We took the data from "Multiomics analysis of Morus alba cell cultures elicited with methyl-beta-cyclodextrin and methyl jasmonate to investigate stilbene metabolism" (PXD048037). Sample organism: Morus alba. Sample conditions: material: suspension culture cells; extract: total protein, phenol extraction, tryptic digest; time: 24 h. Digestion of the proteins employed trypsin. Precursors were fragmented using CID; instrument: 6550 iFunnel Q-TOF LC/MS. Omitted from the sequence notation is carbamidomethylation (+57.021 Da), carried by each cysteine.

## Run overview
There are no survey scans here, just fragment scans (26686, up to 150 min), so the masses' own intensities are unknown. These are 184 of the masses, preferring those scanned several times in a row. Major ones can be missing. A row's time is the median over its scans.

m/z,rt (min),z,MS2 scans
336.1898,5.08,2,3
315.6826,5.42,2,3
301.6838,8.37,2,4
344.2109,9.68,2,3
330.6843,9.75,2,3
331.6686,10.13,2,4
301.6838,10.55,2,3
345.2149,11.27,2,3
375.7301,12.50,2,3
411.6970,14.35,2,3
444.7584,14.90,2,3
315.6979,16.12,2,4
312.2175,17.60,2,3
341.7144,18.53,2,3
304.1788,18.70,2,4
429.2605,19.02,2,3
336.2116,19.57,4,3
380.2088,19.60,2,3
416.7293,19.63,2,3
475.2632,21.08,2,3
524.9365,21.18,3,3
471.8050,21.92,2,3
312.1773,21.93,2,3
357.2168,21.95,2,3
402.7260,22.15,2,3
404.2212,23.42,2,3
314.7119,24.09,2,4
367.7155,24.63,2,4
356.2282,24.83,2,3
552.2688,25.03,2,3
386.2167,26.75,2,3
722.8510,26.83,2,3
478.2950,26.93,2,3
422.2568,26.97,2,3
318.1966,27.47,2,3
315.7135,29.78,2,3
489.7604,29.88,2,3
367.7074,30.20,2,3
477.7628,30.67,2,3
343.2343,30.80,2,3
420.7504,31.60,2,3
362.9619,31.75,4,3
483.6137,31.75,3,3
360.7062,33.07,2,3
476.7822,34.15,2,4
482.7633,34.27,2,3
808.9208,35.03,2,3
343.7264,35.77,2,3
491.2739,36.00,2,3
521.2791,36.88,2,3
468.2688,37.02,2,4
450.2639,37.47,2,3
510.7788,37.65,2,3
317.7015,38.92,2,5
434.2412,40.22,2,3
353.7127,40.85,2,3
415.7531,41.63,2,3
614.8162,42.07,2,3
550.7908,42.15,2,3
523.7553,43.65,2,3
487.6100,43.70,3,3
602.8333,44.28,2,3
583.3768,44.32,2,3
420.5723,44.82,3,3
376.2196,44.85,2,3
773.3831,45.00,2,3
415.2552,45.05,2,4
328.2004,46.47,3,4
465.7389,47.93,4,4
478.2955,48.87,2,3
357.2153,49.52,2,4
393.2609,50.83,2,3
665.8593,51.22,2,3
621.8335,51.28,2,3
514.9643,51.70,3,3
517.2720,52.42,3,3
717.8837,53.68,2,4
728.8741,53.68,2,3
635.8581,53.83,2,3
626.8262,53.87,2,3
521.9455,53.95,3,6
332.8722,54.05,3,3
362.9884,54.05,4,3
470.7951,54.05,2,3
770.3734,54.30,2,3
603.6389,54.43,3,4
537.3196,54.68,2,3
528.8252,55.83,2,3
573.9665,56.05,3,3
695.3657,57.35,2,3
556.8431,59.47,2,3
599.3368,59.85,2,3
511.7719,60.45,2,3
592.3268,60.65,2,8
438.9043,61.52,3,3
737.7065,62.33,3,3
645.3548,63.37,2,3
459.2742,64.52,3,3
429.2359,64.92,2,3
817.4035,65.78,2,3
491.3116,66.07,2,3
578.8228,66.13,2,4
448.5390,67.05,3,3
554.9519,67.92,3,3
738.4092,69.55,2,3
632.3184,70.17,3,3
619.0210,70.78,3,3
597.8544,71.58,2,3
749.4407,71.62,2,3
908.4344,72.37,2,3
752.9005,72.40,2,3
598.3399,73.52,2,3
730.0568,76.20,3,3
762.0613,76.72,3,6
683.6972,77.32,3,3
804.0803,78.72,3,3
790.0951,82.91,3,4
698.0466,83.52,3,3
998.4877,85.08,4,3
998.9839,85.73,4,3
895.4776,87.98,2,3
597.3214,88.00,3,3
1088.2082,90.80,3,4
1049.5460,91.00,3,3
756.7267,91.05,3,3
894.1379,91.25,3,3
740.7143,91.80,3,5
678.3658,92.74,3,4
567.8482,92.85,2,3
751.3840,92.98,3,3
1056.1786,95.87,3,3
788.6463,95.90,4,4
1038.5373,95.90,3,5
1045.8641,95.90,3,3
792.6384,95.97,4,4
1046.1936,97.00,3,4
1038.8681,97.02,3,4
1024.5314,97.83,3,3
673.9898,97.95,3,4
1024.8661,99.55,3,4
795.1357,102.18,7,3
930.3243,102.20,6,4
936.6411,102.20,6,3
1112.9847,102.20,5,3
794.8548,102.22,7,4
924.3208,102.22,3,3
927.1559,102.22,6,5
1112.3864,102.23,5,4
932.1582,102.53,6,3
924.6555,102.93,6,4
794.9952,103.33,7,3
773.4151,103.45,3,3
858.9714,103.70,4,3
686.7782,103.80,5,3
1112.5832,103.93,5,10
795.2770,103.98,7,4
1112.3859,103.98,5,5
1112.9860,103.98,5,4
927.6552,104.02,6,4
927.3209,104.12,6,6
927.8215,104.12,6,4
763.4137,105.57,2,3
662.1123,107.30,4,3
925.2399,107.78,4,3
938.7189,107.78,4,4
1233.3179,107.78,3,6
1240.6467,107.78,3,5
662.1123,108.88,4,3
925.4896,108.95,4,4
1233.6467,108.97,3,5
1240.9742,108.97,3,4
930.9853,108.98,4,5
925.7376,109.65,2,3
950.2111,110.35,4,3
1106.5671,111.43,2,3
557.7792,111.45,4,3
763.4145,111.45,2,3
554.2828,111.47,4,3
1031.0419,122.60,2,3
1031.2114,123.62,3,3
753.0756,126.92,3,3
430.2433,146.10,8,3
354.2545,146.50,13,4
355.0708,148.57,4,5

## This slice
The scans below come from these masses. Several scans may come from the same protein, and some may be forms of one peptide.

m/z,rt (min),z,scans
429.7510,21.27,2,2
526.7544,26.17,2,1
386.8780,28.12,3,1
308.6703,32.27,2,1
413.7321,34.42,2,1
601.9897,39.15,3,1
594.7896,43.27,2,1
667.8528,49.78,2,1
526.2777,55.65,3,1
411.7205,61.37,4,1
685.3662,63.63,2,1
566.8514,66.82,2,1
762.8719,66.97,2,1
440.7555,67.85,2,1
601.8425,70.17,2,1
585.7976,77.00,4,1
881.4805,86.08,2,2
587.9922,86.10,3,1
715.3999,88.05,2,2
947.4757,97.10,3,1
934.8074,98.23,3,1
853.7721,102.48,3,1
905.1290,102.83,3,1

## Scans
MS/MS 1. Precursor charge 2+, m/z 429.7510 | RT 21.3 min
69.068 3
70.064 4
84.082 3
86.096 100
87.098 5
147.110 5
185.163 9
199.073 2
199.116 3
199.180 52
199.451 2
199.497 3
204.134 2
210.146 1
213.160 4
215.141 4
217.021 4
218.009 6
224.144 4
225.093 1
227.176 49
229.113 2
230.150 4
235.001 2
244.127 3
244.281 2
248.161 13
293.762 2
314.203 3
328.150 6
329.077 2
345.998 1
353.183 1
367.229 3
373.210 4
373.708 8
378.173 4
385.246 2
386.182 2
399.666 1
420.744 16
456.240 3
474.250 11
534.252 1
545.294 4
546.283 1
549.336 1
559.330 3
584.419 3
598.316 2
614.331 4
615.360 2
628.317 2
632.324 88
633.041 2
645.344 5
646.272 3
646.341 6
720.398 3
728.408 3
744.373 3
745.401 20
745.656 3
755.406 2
Candidates, best first:
1. ILSAPETK (98%)
Peak assignments:
- imm(L/I), 86.096
- y6, 632.324
- a2, 199.180
- b2, 227.176
- y7, 745.401
- precursor-H2O^2+, 420.744
- y2, 248.161
- y4, 474.250
- PET internal, 328.150
- y1, 147.110
- imm(P), 70.064
- y5, 545.294
- y7^2+, 373.210
- y2-H2O, 230.150
- b3, 314.203
- b4-H2O, 367.229
- imm(K-NH3), 84.082
- y4-H2O, 456.240
- b4, 385.246

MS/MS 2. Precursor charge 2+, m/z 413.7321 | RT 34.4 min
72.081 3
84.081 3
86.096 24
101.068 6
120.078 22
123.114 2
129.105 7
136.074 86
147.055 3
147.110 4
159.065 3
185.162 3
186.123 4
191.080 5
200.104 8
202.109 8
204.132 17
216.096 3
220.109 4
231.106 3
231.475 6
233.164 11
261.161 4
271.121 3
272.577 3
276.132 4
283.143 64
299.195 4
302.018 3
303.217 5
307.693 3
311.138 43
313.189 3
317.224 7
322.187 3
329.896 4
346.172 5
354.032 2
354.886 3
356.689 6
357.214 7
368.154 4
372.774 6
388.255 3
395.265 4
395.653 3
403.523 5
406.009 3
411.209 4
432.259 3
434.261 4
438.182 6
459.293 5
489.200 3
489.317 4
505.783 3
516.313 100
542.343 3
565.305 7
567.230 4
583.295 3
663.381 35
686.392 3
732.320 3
Candidates, best first:
1. YFGAAIGK (90%)
Peak assignments:
- y6, 516.313
- imm(Y), 136.074
- a2, 283.143
- b2, 311.138
- y7, 663.381
- imm(L/I), 86.096
- imm(F), 120.078
- y2, 204.132
- GAA internal, 200.104
- y3, 317.224
- y5, 459.293
- FGA internal, 276.132
- y1, 147.110
- b3, 368.154
- y2-H2O, 186.123
- imm(K-NH3), 84.081
- GAAI internal, 313.189
- y4, 388.255

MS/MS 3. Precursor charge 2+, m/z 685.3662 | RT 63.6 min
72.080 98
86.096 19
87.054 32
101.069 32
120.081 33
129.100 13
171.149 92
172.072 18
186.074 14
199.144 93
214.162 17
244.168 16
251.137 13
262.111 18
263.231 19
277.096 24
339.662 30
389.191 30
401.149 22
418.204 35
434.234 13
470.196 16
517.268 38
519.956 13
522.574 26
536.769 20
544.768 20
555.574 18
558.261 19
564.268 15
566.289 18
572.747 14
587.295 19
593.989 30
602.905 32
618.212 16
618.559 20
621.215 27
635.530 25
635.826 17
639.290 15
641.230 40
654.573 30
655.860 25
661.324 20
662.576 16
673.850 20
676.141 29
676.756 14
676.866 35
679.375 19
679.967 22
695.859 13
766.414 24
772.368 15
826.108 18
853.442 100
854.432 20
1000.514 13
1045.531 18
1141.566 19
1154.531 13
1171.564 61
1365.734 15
Candidates, best first:
1. VVGNFSSLDYLR (90%)
Peak assignments:
- y7, 853.442
- imm(V), 72.080
- b2, 199.144
- a2, 171.149
- y10, 1171.564
- b5, 517.268
- imm(F), 120.081
- imm(N), 87.054
- y6, 766.414
- y5, 679.375
- imm(L/I), 86.096
- y4, 566.289
- y11^2+, 635.826
- y8, 1000.514
- y10-NH3, 1154.531
- y3-NH3, 434.234

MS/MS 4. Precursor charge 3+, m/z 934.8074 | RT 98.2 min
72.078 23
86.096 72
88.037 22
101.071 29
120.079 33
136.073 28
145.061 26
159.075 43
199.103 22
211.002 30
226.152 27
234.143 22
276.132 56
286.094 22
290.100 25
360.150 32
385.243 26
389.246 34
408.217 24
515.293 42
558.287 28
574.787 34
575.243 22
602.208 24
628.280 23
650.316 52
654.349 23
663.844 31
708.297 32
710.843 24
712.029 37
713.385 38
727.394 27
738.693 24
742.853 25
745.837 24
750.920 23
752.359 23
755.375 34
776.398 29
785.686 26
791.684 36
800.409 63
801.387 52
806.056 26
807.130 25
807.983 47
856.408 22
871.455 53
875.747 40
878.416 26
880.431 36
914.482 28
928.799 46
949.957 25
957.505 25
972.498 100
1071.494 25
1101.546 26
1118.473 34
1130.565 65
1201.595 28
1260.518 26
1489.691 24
Candidates, best first:
1. DKYSGVTYADLFQLASATAIEEAGGPK (90%)
Peak assignments:
- y10, 972.498
- imm(L/I), 86.096
- y12, 1130.565
- y8, 800.409
- b5^2+, 276.132
- y9, 871.455
- b6, 650.316
- b14^2+, 801.387
- precursor-H2O^3+, 928.799
- b16^2+, 880.431
- imm(F), 120.079
- imm(Q), 101.071
- imm(Y), 136.073
- y6, 558.287
- y13, 1201.595
- imm(V), 72.078

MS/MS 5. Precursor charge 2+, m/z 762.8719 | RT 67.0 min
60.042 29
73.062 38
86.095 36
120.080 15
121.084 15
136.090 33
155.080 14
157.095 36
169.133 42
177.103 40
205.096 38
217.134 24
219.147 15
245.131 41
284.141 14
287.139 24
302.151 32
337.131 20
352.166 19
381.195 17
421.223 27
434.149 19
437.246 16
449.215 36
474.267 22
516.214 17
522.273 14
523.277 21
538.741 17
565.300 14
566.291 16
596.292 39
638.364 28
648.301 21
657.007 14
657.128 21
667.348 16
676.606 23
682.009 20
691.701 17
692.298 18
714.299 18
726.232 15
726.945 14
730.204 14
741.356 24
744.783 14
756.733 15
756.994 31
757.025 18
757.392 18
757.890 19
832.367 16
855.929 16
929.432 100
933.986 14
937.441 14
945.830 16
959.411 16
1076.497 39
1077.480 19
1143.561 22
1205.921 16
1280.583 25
Candidates, best first:
1. LMGFFPNEDEVAR (90%)
Peak assignments:
- y8, 929.432
- b2, 245.131
- y9, 1076.497
- b5, 596.292
- imm(L/I), 86.095
- b4, 449.215
- b3, 302.151
- a4, 421.223
- y11, 1280.583
- a2, 217.134
- y4, 474.267
- GFF internal, 352.166
- y7, 832.367
- imm(F), 120.080
- b3-H2O, 284.141

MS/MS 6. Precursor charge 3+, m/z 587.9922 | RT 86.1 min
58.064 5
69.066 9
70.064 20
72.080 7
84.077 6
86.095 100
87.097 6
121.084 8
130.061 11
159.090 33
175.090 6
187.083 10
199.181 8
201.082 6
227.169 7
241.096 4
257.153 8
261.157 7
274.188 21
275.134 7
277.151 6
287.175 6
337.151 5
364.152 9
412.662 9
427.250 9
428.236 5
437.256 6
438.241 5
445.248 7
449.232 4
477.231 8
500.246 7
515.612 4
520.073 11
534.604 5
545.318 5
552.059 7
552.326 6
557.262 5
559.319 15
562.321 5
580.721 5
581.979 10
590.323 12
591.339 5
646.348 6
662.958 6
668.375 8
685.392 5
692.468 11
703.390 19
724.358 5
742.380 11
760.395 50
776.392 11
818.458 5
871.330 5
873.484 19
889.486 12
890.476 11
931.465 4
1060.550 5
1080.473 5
Candidates, best first:
1. IIAEYIWIGGSGLDVR (85%)
2. IIAEYIWIGGSGIDVR (10%)
Peak assignments, assuming the first:
- imm(L/I), 86.095
- y8, 760.395
- imm(W), 159.090
- y2, 274.188
- y9, 873.484
- b6, 703.390
- y5, 559.319
- b5, 590.323
- b7, 889.486
- y8-H2O, 742.380
- precursor-H2O^3+, 581.979
- AEY internal, 364.152
- b4, 427.250
- a2, 199.181
- IAEY internal, 477.231
- imm(V), 72.080
- y6, 646.348
- b6-H2O, 685.392
- y9-H2O^2+, 428.236
- a5, 562.321
- y13-NH3^2+, 724.358

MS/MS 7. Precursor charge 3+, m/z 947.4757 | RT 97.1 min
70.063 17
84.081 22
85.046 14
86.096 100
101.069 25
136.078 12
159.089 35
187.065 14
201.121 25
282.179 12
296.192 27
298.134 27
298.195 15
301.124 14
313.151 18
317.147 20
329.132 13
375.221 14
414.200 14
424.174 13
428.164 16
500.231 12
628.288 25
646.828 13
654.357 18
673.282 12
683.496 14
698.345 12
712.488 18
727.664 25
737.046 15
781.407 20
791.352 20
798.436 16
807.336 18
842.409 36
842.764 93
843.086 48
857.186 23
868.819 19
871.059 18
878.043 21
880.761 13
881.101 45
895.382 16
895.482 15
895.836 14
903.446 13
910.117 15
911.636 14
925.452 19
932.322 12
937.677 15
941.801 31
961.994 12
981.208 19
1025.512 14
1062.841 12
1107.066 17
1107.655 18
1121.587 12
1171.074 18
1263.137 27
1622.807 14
Candidates, best first:
1. LSDPSQYQSIVDAEWNIIYDKLDK (90%)
Peak assignments:
- imm(L/I), 86.096
- imm(W), 159.089
- precursor-NH3^3+, 941.801
- y21^2+, 1263.137
- b3-H2O, 298.134
- imm(Q), 101.069
- b6, 628.288
- b2, 201.121
- imm(K-NH3), 84.081
- b7, 791.352
- y6, 781.407
- PSQ internal, 313.151
- y10^2+, 654.357
- y19^2+, 1171.074
- y18^2+, 1107.066
- imm(P), 70.063
- y13, 1622.807
- y17^2+, 1025.512
- y3, 375.221
- y22^3+, 880.761
- imm(Y), 136.078
- b5, 500.231

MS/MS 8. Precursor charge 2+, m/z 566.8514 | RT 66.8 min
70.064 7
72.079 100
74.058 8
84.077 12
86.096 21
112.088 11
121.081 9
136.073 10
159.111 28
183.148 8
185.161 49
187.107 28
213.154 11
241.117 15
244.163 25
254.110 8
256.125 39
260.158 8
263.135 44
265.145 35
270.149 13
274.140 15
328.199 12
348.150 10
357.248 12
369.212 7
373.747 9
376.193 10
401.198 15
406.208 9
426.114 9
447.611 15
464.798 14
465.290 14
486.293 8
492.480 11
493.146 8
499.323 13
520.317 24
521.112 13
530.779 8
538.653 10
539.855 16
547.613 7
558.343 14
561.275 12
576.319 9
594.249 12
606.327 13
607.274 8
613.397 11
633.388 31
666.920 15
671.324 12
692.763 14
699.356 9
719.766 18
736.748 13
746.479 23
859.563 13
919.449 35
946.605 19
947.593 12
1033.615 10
Candidates, best first:
1. VSSILIYPIK (99%)
Peak assignments:
- imm(V), 72.079
- b3-H2O, 256.125
- y5, 633.388
- a2, 159.111
- b2, 187.107
- y4, 520.317
- y6, 746.479
- imm(L/I), 86.096
- y8, 946.605
- b3, 274.140
- precursor-NH3^2+, 558.343
- y8-NH3^2+, 465.290
- y8-H2O^2+, 464.798
- y7, 859.563
- y3, 357.248
- b6, 613.397
- imm(Y), 136.073
- y9, 1033.615
- y6^2+, 373.747
- b4-H2O, 369.212
- imm(P), 70.064

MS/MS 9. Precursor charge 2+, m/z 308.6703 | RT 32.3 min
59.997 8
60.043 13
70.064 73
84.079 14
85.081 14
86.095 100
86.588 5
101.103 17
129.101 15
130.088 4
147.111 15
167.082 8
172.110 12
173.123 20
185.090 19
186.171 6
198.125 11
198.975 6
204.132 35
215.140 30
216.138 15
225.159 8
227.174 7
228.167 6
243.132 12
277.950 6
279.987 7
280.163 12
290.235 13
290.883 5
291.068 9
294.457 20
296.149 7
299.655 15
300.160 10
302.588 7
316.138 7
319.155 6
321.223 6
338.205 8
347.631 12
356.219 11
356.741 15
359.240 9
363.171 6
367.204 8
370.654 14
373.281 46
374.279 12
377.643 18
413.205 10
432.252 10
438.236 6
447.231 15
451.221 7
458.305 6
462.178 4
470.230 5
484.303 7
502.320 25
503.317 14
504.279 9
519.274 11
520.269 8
Candidates, best first: no reliable match

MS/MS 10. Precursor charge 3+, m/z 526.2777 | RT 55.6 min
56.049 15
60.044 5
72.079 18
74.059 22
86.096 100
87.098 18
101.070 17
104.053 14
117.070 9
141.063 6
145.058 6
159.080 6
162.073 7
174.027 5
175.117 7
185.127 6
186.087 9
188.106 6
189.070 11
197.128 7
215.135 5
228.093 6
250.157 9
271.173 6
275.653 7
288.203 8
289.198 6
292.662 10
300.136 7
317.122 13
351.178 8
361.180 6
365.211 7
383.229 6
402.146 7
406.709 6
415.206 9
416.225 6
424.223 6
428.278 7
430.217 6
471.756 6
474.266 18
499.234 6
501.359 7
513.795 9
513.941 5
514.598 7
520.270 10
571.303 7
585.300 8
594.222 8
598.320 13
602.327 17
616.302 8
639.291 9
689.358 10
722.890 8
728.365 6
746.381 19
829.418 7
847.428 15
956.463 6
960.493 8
Candidates, best first:
1. MGQLSVLTGSQGEIR as its M+1 isotope (90%)
Peak assignments:
- imm(L/I), 86.096
- imm(T), 74.059
- y7, 746.381
- y4, 474.266
- imm(V), 72.079
- imm(L/I) iso1, 87.098
- y5, 602.327
- imm(Q), 101.070
- y8, 847.428
- imm(M), 104.053
- b3, 317.122
- b2, 189.070
- y6, 689.358
- y5-H2O^2+, 292.662
- precursor-NH3^3+, 520.270
- y8-H2O^2+, 415.206
- GQ internal, 186.087
- y5-NH3, 585.300
- b6, 616.302
- y14^2+, 722.890
- y9, 960.493
- y2, 288.203
- y8-H2O, 829.418
- y1, 175.117
- b4, 430.217
- y2-NH3, 271.173
- y9-H2O^2+, 471.756
- y7-H2O, 728.365
- b5-H2O, 499.234
- y8^2+, 424.223
- imm(S), 60.044

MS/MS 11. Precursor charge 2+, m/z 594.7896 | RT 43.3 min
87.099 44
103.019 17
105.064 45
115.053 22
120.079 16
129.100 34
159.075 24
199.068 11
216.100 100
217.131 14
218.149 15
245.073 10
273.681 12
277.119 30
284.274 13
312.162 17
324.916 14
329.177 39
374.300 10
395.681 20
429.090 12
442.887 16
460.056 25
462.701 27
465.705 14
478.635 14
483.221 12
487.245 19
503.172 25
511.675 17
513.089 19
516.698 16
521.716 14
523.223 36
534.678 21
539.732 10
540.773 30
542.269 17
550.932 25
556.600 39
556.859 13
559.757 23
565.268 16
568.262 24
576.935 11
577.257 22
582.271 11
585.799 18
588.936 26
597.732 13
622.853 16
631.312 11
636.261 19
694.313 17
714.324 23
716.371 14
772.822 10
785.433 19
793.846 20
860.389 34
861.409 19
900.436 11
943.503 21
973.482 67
Candidates, best first:
1. SQLFMNSYAK (85%)
2. other (15%)
Peak assignments:
- b2, 216.100
- y8, 973.482
- b3, 329.177
- y7, 860.389
- y8^2+, 487.245
- b3-NH3, 312.162
- y9-H2O^2+, 542.269
- imm(F), 120.079
- y5-NH3, 565.268
- y2, 218.149
- b2-NH3, 199.068

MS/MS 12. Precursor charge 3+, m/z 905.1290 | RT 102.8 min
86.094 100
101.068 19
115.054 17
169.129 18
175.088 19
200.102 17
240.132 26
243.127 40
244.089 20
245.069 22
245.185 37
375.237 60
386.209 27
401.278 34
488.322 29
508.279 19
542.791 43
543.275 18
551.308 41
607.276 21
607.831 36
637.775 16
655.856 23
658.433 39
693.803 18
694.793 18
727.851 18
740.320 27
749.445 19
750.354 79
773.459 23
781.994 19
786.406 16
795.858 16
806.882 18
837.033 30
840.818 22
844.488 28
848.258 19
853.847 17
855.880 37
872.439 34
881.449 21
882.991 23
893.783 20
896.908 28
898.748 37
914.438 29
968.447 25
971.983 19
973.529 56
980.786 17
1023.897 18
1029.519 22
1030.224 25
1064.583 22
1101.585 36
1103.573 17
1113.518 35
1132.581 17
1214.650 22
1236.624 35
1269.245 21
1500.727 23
Candidates, best first:
1. IENTEGLTHFDEILQEADGIILSR (90%)
Peak assignments:
- imm(L/I), 86.094
- b13^2+, 750.354
- y3, 375.237
- y9, 973.529
- y10-NH3^2+, 542.791
- y10^2+, 551.308
- y6, 658.433
- y11^2+, 607.831
- y10, 1101.585
- b20^2+, 1113.518
- y4, 488.322
- y8, 844.488
- y7, 773.459
- y11, 1214.650
- b14^2+, 806.882
- b12^2+, 693.803
- y14^2+, 786.406

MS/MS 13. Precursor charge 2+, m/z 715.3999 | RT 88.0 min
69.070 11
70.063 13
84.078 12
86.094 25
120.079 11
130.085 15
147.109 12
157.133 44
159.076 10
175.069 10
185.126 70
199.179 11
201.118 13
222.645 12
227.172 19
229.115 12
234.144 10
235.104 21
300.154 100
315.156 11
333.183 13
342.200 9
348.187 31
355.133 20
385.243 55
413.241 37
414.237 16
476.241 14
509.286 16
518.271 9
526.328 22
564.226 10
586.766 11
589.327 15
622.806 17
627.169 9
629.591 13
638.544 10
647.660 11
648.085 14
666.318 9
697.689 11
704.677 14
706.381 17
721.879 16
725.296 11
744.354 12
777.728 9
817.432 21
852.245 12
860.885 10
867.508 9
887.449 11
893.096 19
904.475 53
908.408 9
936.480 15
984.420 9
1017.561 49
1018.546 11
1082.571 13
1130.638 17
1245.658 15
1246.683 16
Candidates, best first:
1. ALDILSDILQNSK (99%)
Peak assignments:
- b3, 300.154
- b2, 185.126
- a4, 385.243
- y8, 904.475
- y9, 1017.561
- a2, 157.133
- b4, 413.241
- y3, 348.187
- imm(L/I), 86.094
- b5, 526.328
- y7, 817.432
- precursor-H2O^2+, 706.381
- y10, 1130.638
- y9^2+, 509.286
- y1-NH3, 130.085
- y11, 1245.658
- y5, 589.327
- y4, 476.241
- y8-NH3, 887.449
- y2, 234.144
- LDI internal, 342.200

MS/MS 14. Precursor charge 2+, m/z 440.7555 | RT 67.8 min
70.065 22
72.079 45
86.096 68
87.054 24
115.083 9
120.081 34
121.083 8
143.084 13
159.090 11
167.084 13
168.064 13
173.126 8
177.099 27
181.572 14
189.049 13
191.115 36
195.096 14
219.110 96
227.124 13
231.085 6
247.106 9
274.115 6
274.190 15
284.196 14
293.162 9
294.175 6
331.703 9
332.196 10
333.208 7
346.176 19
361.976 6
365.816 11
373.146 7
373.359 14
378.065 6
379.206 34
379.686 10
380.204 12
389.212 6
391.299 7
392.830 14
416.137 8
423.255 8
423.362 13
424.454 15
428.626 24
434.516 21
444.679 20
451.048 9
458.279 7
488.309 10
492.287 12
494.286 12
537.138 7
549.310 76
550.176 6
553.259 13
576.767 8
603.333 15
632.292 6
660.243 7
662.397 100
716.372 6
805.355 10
Candidates, best first:
1. AFLGLGFR (90%)
Peak assignments:
- y6, 662.397
- b2, 219.110
- y5, 549.310
- imm(L/I), 86.096
- a2, 191.115
- imm(F), 120.081
- y3, 379.206
- LGL internal, 284.196
- y4, 492.287
- b3, 332.196
- y6^2+, 331.703
- imm(F) iso1, 121.083
- b4, 389.212

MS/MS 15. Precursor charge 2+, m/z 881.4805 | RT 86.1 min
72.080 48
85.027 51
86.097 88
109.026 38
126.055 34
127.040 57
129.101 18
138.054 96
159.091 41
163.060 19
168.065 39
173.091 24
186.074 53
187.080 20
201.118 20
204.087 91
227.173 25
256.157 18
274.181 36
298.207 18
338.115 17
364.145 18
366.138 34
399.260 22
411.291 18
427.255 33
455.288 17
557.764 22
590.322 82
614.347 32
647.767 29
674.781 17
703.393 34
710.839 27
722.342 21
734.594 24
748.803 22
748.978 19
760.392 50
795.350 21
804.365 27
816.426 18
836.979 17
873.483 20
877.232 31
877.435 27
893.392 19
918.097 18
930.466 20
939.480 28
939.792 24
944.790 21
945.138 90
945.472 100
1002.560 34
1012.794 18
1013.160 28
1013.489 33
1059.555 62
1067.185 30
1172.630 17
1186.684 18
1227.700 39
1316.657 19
Same neutral mass as scan 6, in a different charge state and at about the same time. Recurring here: scan 6's b4, b5, b6, y8 and y9.
Candidates, best first:
1. IIAEYIWIGGSGLDVR (80%)
2. IIAEYIWIGGSGIDVR (10%)
Peak assignments, assuming the first:
- imm(L/I), 86.097
- b5, 590.322
- y10, 1059.555
- y8, 760.392
- imm(V), 72.080
- imm(W), 159.091
- b6, 703.393
- b8, 1002.560
- b4, 427.255
- b2, 227.173
- a4, 399.260
- y9, 873.483
- b3, 298.207
- y15-NH3^2+, 816.426
- y11, 1172.630

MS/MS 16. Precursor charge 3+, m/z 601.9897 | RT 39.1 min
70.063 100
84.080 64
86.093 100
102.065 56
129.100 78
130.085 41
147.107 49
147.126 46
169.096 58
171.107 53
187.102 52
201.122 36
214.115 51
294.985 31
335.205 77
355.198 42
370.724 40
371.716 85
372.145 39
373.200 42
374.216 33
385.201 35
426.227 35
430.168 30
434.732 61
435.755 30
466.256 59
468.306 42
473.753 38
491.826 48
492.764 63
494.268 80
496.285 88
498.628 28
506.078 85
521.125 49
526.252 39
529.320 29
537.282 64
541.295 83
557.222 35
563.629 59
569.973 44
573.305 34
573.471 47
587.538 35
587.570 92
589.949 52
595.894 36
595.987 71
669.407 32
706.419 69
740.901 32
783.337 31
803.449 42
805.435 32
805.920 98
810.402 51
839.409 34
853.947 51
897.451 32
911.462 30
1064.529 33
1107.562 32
Candidates, best first:
1. PPEGIVIDDGAAKPAPEK (55%)
2. other (45%)
Peak assignments:
- imm(P), 70.063
- y5, 541.295
- b5, 494.268
- y6^2+, 335.205
- precursor-H2O^3+, 595.987
- b7, 706.419
- imm(K-NH3), 84.080
- y4-NH3^2+, 214.115
- y17^2+, 853.947
- b8-H2O, 803.449
- y3-H2O, 355.198
- y1-NH3, 130.085
- y7^2+, 370.724
- y4-H2O, 426.227
- b11, 1064.529
- y15^2+, 740.901
- y16^2+, 805.435
- y6, 669.407

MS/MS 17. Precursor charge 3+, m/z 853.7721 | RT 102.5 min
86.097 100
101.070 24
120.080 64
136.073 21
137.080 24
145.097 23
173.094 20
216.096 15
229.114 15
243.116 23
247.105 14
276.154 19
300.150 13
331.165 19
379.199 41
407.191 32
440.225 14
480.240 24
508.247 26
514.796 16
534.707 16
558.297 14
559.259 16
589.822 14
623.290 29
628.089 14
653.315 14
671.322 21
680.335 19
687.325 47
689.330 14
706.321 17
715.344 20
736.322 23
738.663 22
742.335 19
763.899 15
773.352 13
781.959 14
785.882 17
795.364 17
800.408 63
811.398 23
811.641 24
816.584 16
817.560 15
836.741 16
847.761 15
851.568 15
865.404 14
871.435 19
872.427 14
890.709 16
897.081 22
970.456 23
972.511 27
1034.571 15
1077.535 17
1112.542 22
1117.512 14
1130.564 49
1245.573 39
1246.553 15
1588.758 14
Compared with scan 4, the neutral mass is about 243.11 Da lighter. Shared peaks include that scan's y6, y8, y9, y10 and y12.
Candidates, best first:
1. YSGVTYADLFQLASATAIEEAGGPK (90%)
Peak assignments:
- imm(L/I), 86.097
- imm(F), 120.080
- y8, 800.408
- y12, 1130.564
- y7, 687.325
- a4, 379.199
- b11, 1245.573
- b4, 407.191
- y10, 972.511
- b5, 508.247
- imm(Q), 101.070
- a5, 480.240
- b9, 970.456
- y12-H2O, 1112.542
- imm(Y), 136.073
- b7, 742.335
- y9, 871.435
- precursor-H2O^3+, 847.761
- b10, 1117.512
- y6, 558.297

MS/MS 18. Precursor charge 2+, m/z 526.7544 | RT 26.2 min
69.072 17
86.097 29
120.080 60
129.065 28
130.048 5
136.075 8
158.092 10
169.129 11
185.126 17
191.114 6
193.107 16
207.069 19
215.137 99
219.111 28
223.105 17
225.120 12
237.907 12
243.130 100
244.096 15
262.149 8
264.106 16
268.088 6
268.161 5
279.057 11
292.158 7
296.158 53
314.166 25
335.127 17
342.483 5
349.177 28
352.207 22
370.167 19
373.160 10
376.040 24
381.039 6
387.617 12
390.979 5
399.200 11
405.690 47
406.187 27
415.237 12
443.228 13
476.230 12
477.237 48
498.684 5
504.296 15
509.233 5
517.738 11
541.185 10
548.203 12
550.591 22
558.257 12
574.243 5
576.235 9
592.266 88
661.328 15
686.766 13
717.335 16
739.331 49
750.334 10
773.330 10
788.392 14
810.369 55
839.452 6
Candidates, best first: unidentified

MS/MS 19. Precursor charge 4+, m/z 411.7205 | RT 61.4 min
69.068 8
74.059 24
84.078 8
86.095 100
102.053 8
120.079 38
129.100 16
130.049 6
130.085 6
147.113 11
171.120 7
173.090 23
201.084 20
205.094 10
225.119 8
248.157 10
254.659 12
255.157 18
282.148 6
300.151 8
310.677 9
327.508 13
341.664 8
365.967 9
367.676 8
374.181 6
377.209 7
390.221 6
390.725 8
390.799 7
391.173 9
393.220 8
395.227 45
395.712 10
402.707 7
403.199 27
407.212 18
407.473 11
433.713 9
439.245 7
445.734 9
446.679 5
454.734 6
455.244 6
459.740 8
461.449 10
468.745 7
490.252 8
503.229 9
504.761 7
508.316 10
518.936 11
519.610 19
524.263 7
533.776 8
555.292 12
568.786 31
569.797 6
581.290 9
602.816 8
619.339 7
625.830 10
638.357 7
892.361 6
Candidates, best first:
1. AEEAHKDLLEIFTK (90%)
Peak assignments:
- imm(L/I), 86.095
- y3, 395.227
- imm(F), 120.079
- b10^2+, 568.786
- y1^2+, 74.059
- a2, 173.090
- b2, 201.084
- precursor-H2O^4+, 407.212
- y1-H2O, 129.100
- y4^2+, 254.659
- y1, 147.113
- y2, 248.157
- y4, 508.316
- b7^2+, 391.173
- imm(E), 102.053
- y3-H2O, 377.209
- y5-H2O, 619.339
- y1-NH3, 130.085

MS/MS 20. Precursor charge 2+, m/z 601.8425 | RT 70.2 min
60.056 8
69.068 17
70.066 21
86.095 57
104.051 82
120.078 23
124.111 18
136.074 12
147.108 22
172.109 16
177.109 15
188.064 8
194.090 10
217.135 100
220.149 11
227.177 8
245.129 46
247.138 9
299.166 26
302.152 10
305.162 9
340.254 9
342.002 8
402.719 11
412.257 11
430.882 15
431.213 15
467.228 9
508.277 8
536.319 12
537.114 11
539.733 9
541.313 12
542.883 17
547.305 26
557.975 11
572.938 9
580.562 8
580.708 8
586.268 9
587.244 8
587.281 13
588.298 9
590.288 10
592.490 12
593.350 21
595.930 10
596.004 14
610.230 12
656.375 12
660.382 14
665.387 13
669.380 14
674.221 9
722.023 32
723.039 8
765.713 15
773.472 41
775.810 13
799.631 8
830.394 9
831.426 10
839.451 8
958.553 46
Candidates, best first:
1. MLGQLLGTLEK (99%)
Peak assignments:
- a2, 217.135
- imm(M), 104.051
- imm(L/I), 86.095
- y9, 958.553
- b2, 245.129
- y7, 773.472
- y5, 547.305
- LGQ internal, 299.166
- y6, 660.382
- y10^2+, 536.319
- b6, 656.375
- b3, 302.152

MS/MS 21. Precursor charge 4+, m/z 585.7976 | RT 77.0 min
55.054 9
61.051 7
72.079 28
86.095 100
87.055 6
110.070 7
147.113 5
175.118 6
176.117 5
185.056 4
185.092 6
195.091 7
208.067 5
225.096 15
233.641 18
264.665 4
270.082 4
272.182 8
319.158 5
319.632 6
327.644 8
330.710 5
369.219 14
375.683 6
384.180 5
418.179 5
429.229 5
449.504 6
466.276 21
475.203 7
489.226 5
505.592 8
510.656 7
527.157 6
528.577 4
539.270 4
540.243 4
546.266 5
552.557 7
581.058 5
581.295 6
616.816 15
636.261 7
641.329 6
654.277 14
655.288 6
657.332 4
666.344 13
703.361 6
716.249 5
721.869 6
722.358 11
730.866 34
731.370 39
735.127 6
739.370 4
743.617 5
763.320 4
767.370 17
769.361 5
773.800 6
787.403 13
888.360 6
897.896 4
Candidates, best first:
1. SHTVDNLIEVGYHGWSGLSLR (90%)
Peak assignments:
- imm(L/I), 86.095
- y13^2+ iso1, 731.370
- y13^2+, 730.866
- imm(V), 72.079
- b7, 767.370
- y11^2+, 616.816
- b2, 225.096
- b6, 654.277
- y14^2+, 787.403
- y12^2+, 666.344
- y13-NH3^2+, 722.358
- b6^2+, 327.644
- b6-H2O, 636.261
- imm(H), 110.070
- y1, 175.118
- precursor-H2O^4+, 581.295
- y13-H2O^2+, 721.869
- imm(N), 87.055
- y8-H2O^2+, 429.229
- b10-NH3^2+, 546.266
- b5, 540.243
- y5-NH3^2+, 264.665
- y12-H2O^2+, 657.332
- a7, 739.370

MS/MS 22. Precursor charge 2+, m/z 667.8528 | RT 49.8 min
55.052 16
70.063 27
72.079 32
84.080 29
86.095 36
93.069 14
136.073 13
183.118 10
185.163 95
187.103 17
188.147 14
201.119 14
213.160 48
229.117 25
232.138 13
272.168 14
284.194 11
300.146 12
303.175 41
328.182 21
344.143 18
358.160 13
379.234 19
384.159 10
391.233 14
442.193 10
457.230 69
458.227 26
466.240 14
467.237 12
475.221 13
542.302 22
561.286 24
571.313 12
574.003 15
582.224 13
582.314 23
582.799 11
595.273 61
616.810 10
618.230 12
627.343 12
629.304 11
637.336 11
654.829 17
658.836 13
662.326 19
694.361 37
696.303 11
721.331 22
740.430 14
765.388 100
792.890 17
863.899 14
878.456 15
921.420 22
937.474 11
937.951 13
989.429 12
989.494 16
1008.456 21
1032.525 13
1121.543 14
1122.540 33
Candidates, best first:
1. VIDEIAVEYAGR (99%)
Peak assignments:
- y7, 765.388
- a2, 185.163
- b4, 457.230
- y5, 595.273
- b2, 213.160
- y3, 303.175
- y6, 694.361
- imm(L/I), 86.095
- y10, 1122.540
- imm(V), 72.079
- ID internal, 229.117
- b3, 328.182
- y9-H2O, 989.494
- y8, 878.456
- y4, 466.240
- b7, 740.430
- y2, 232.138
- IDE internal, 358.160
- precursor-H2O^2+, 658.836
- b9, 1032.525
- imm(Y), 136.073
- IAV internal, 284.194

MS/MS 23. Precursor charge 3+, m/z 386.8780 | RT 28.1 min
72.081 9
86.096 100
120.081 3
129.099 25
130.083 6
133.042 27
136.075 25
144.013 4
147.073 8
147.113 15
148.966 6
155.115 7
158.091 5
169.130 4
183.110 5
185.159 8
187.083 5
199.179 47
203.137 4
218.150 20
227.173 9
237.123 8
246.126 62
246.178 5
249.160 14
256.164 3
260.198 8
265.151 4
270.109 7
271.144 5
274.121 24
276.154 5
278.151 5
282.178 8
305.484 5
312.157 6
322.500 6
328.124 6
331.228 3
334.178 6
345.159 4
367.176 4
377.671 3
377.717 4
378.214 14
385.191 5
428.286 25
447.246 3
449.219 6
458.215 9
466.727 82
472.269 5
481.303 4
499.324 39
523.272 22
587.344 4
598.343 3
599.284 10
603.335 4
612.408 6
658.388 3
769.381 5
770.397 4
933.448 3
Candidates, best first:
1. IIYGIHDEAK (99%)
Peak assignments:
- imm(L/I), 86.096
- y8^2+, 466.727
- a2, 199.179
- imm(Y), 136.075
- y9^2+, 523.272
- y2, 218.150
- y1, 147.113
- y5, 599.284
- b2, 227.173
- y8-NH3^2+, 458.215
- IYG internal, 334.178
- y7^2+, 385.191
- y7, 769.381

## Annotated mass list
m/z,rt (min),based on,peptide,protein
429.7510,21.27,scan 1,ILSAPETK,mitochondrial processing peptidase (W9QID6)
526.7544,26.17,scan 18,unknown,-
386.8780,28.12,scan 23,IIYGIHDEAK,Proteasome subunit alpha type (W9QQK4)
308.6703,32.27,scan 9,unknown,-
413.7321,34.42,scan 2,YFGAAIGK,Proteasome subunit alpha type (W9QQK4)
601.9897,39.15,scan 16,PPEGIVIDDGAAKPAPEK (uncertain),"L-ascorbate peroxidase (W9QYX9), if the peptide is right"
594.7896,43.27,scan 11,SQLFMNSYAK,T-complex protein 1 subunit eta (W9S7B2)
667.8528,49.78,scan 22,VIDEIAVEYAGR,Thioredoxin M3 (W9RYA9)
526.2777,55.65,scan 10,MGQLSVLTGSQGEIR as its M+1 isotope,Peroxidase (W9SM58)
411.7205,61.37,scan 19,AEEAHKDLLEIFTK,Dienelactone hydrolase domain-containing protein (W9SA73)
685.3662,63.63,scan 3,VVGNFSSLDYLR,NADH-ubiquinone oxidoreductase 21kDa subunit N-terminal domain-containing protein (W9QWV2)
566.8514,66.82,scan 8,VSSILIYPIK,MOSC domain-containing protein 2 (W9RLB8)
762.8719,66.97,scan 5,LMGFFPNEDEVAR,NADH-ubiquinone oxidoreductase 21kDa subunit N-terminal domain-containing protein (W9QWV2)
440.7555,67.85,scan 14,AFLGLGFR,"Carbamoyl phosphate synthase arginine-specific large chain, chloroplastic (W9RVZ0)"
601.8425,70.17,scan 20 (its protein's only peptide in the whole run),MLGQLLGTLEK,Putative WRKY transcription factor 9 (W9SBD9) (rests on one peptide)
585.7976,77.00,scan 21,SHTVDNLIEVGYHGWSGLSLR,Acid phosphatase 1 (W9QWY6)
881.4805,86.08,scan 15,IIAEYIWIGGSGLDVR (I or L uncertain),Glutamine synthetase (W9SA98)
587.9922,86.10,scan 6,IIAEYIWIGGSGLDVR,Glutamine synthetase (W9SA98)
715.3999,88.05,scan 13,ALDILSDILQNSK,mitochondrial processing peptidase (W9QID6)
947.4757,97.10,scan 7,LSDPSQYQSIVDAEWNIIYDKLDK,T-complex protein 1 subunit eta (W9S7B2)
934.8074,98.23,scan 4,DKYSGVTYADLFQLASATAIEEAGGPK,L-ascorbate peroxidase (W9QYX9)
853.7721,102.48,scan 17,YSGVTYADLFQLASATAIEEAGGPK,L-ascorbate peroxidase (W9QYX9)
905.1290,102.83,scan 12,IENTEGLTHFDEILQEADGIILSR,Pyruvate kinase (W9S4J3)

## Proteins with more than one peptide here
- Scans 1 and 13: 2 peptides of mitochondrial processing peptidase (L484_021009, W9QID6, Morus notabilis). These scans cover residues 94-101 and 196-208 of its 534 residues.
- Scans 2 and 23: 2 peptides of Proteasome subunit alpha type (L484_013680, W9QQK4, Morus notabilis). These scans cover residues 160-167 and 196-205 of its 249 residues.
- Scans 3 and 5: 2 peptides of NADH-ubiquinone oxidoreductase 21kDa subunit N-terminal domain-containing protein (L484_004259, W9QWV2, Morus notabilis). These scans cover residues 25-36 and 85-97 of its 100 residues.
- Scans 4 and 17: 2 peptides of L-ascorbate peroxidase (L484_013363, W9QYX9, Morus notabilis). These scans cover residues 158-184 of its 420 residues. Scan 16 may belong here too.
- Scans 7 and 11: 2 peptides of T-complex protein 1 subunit eta (L484_018697, W9S7B2, Morus notabilis). These scans cover residues 309-332 and 508-517 of its 636 residues.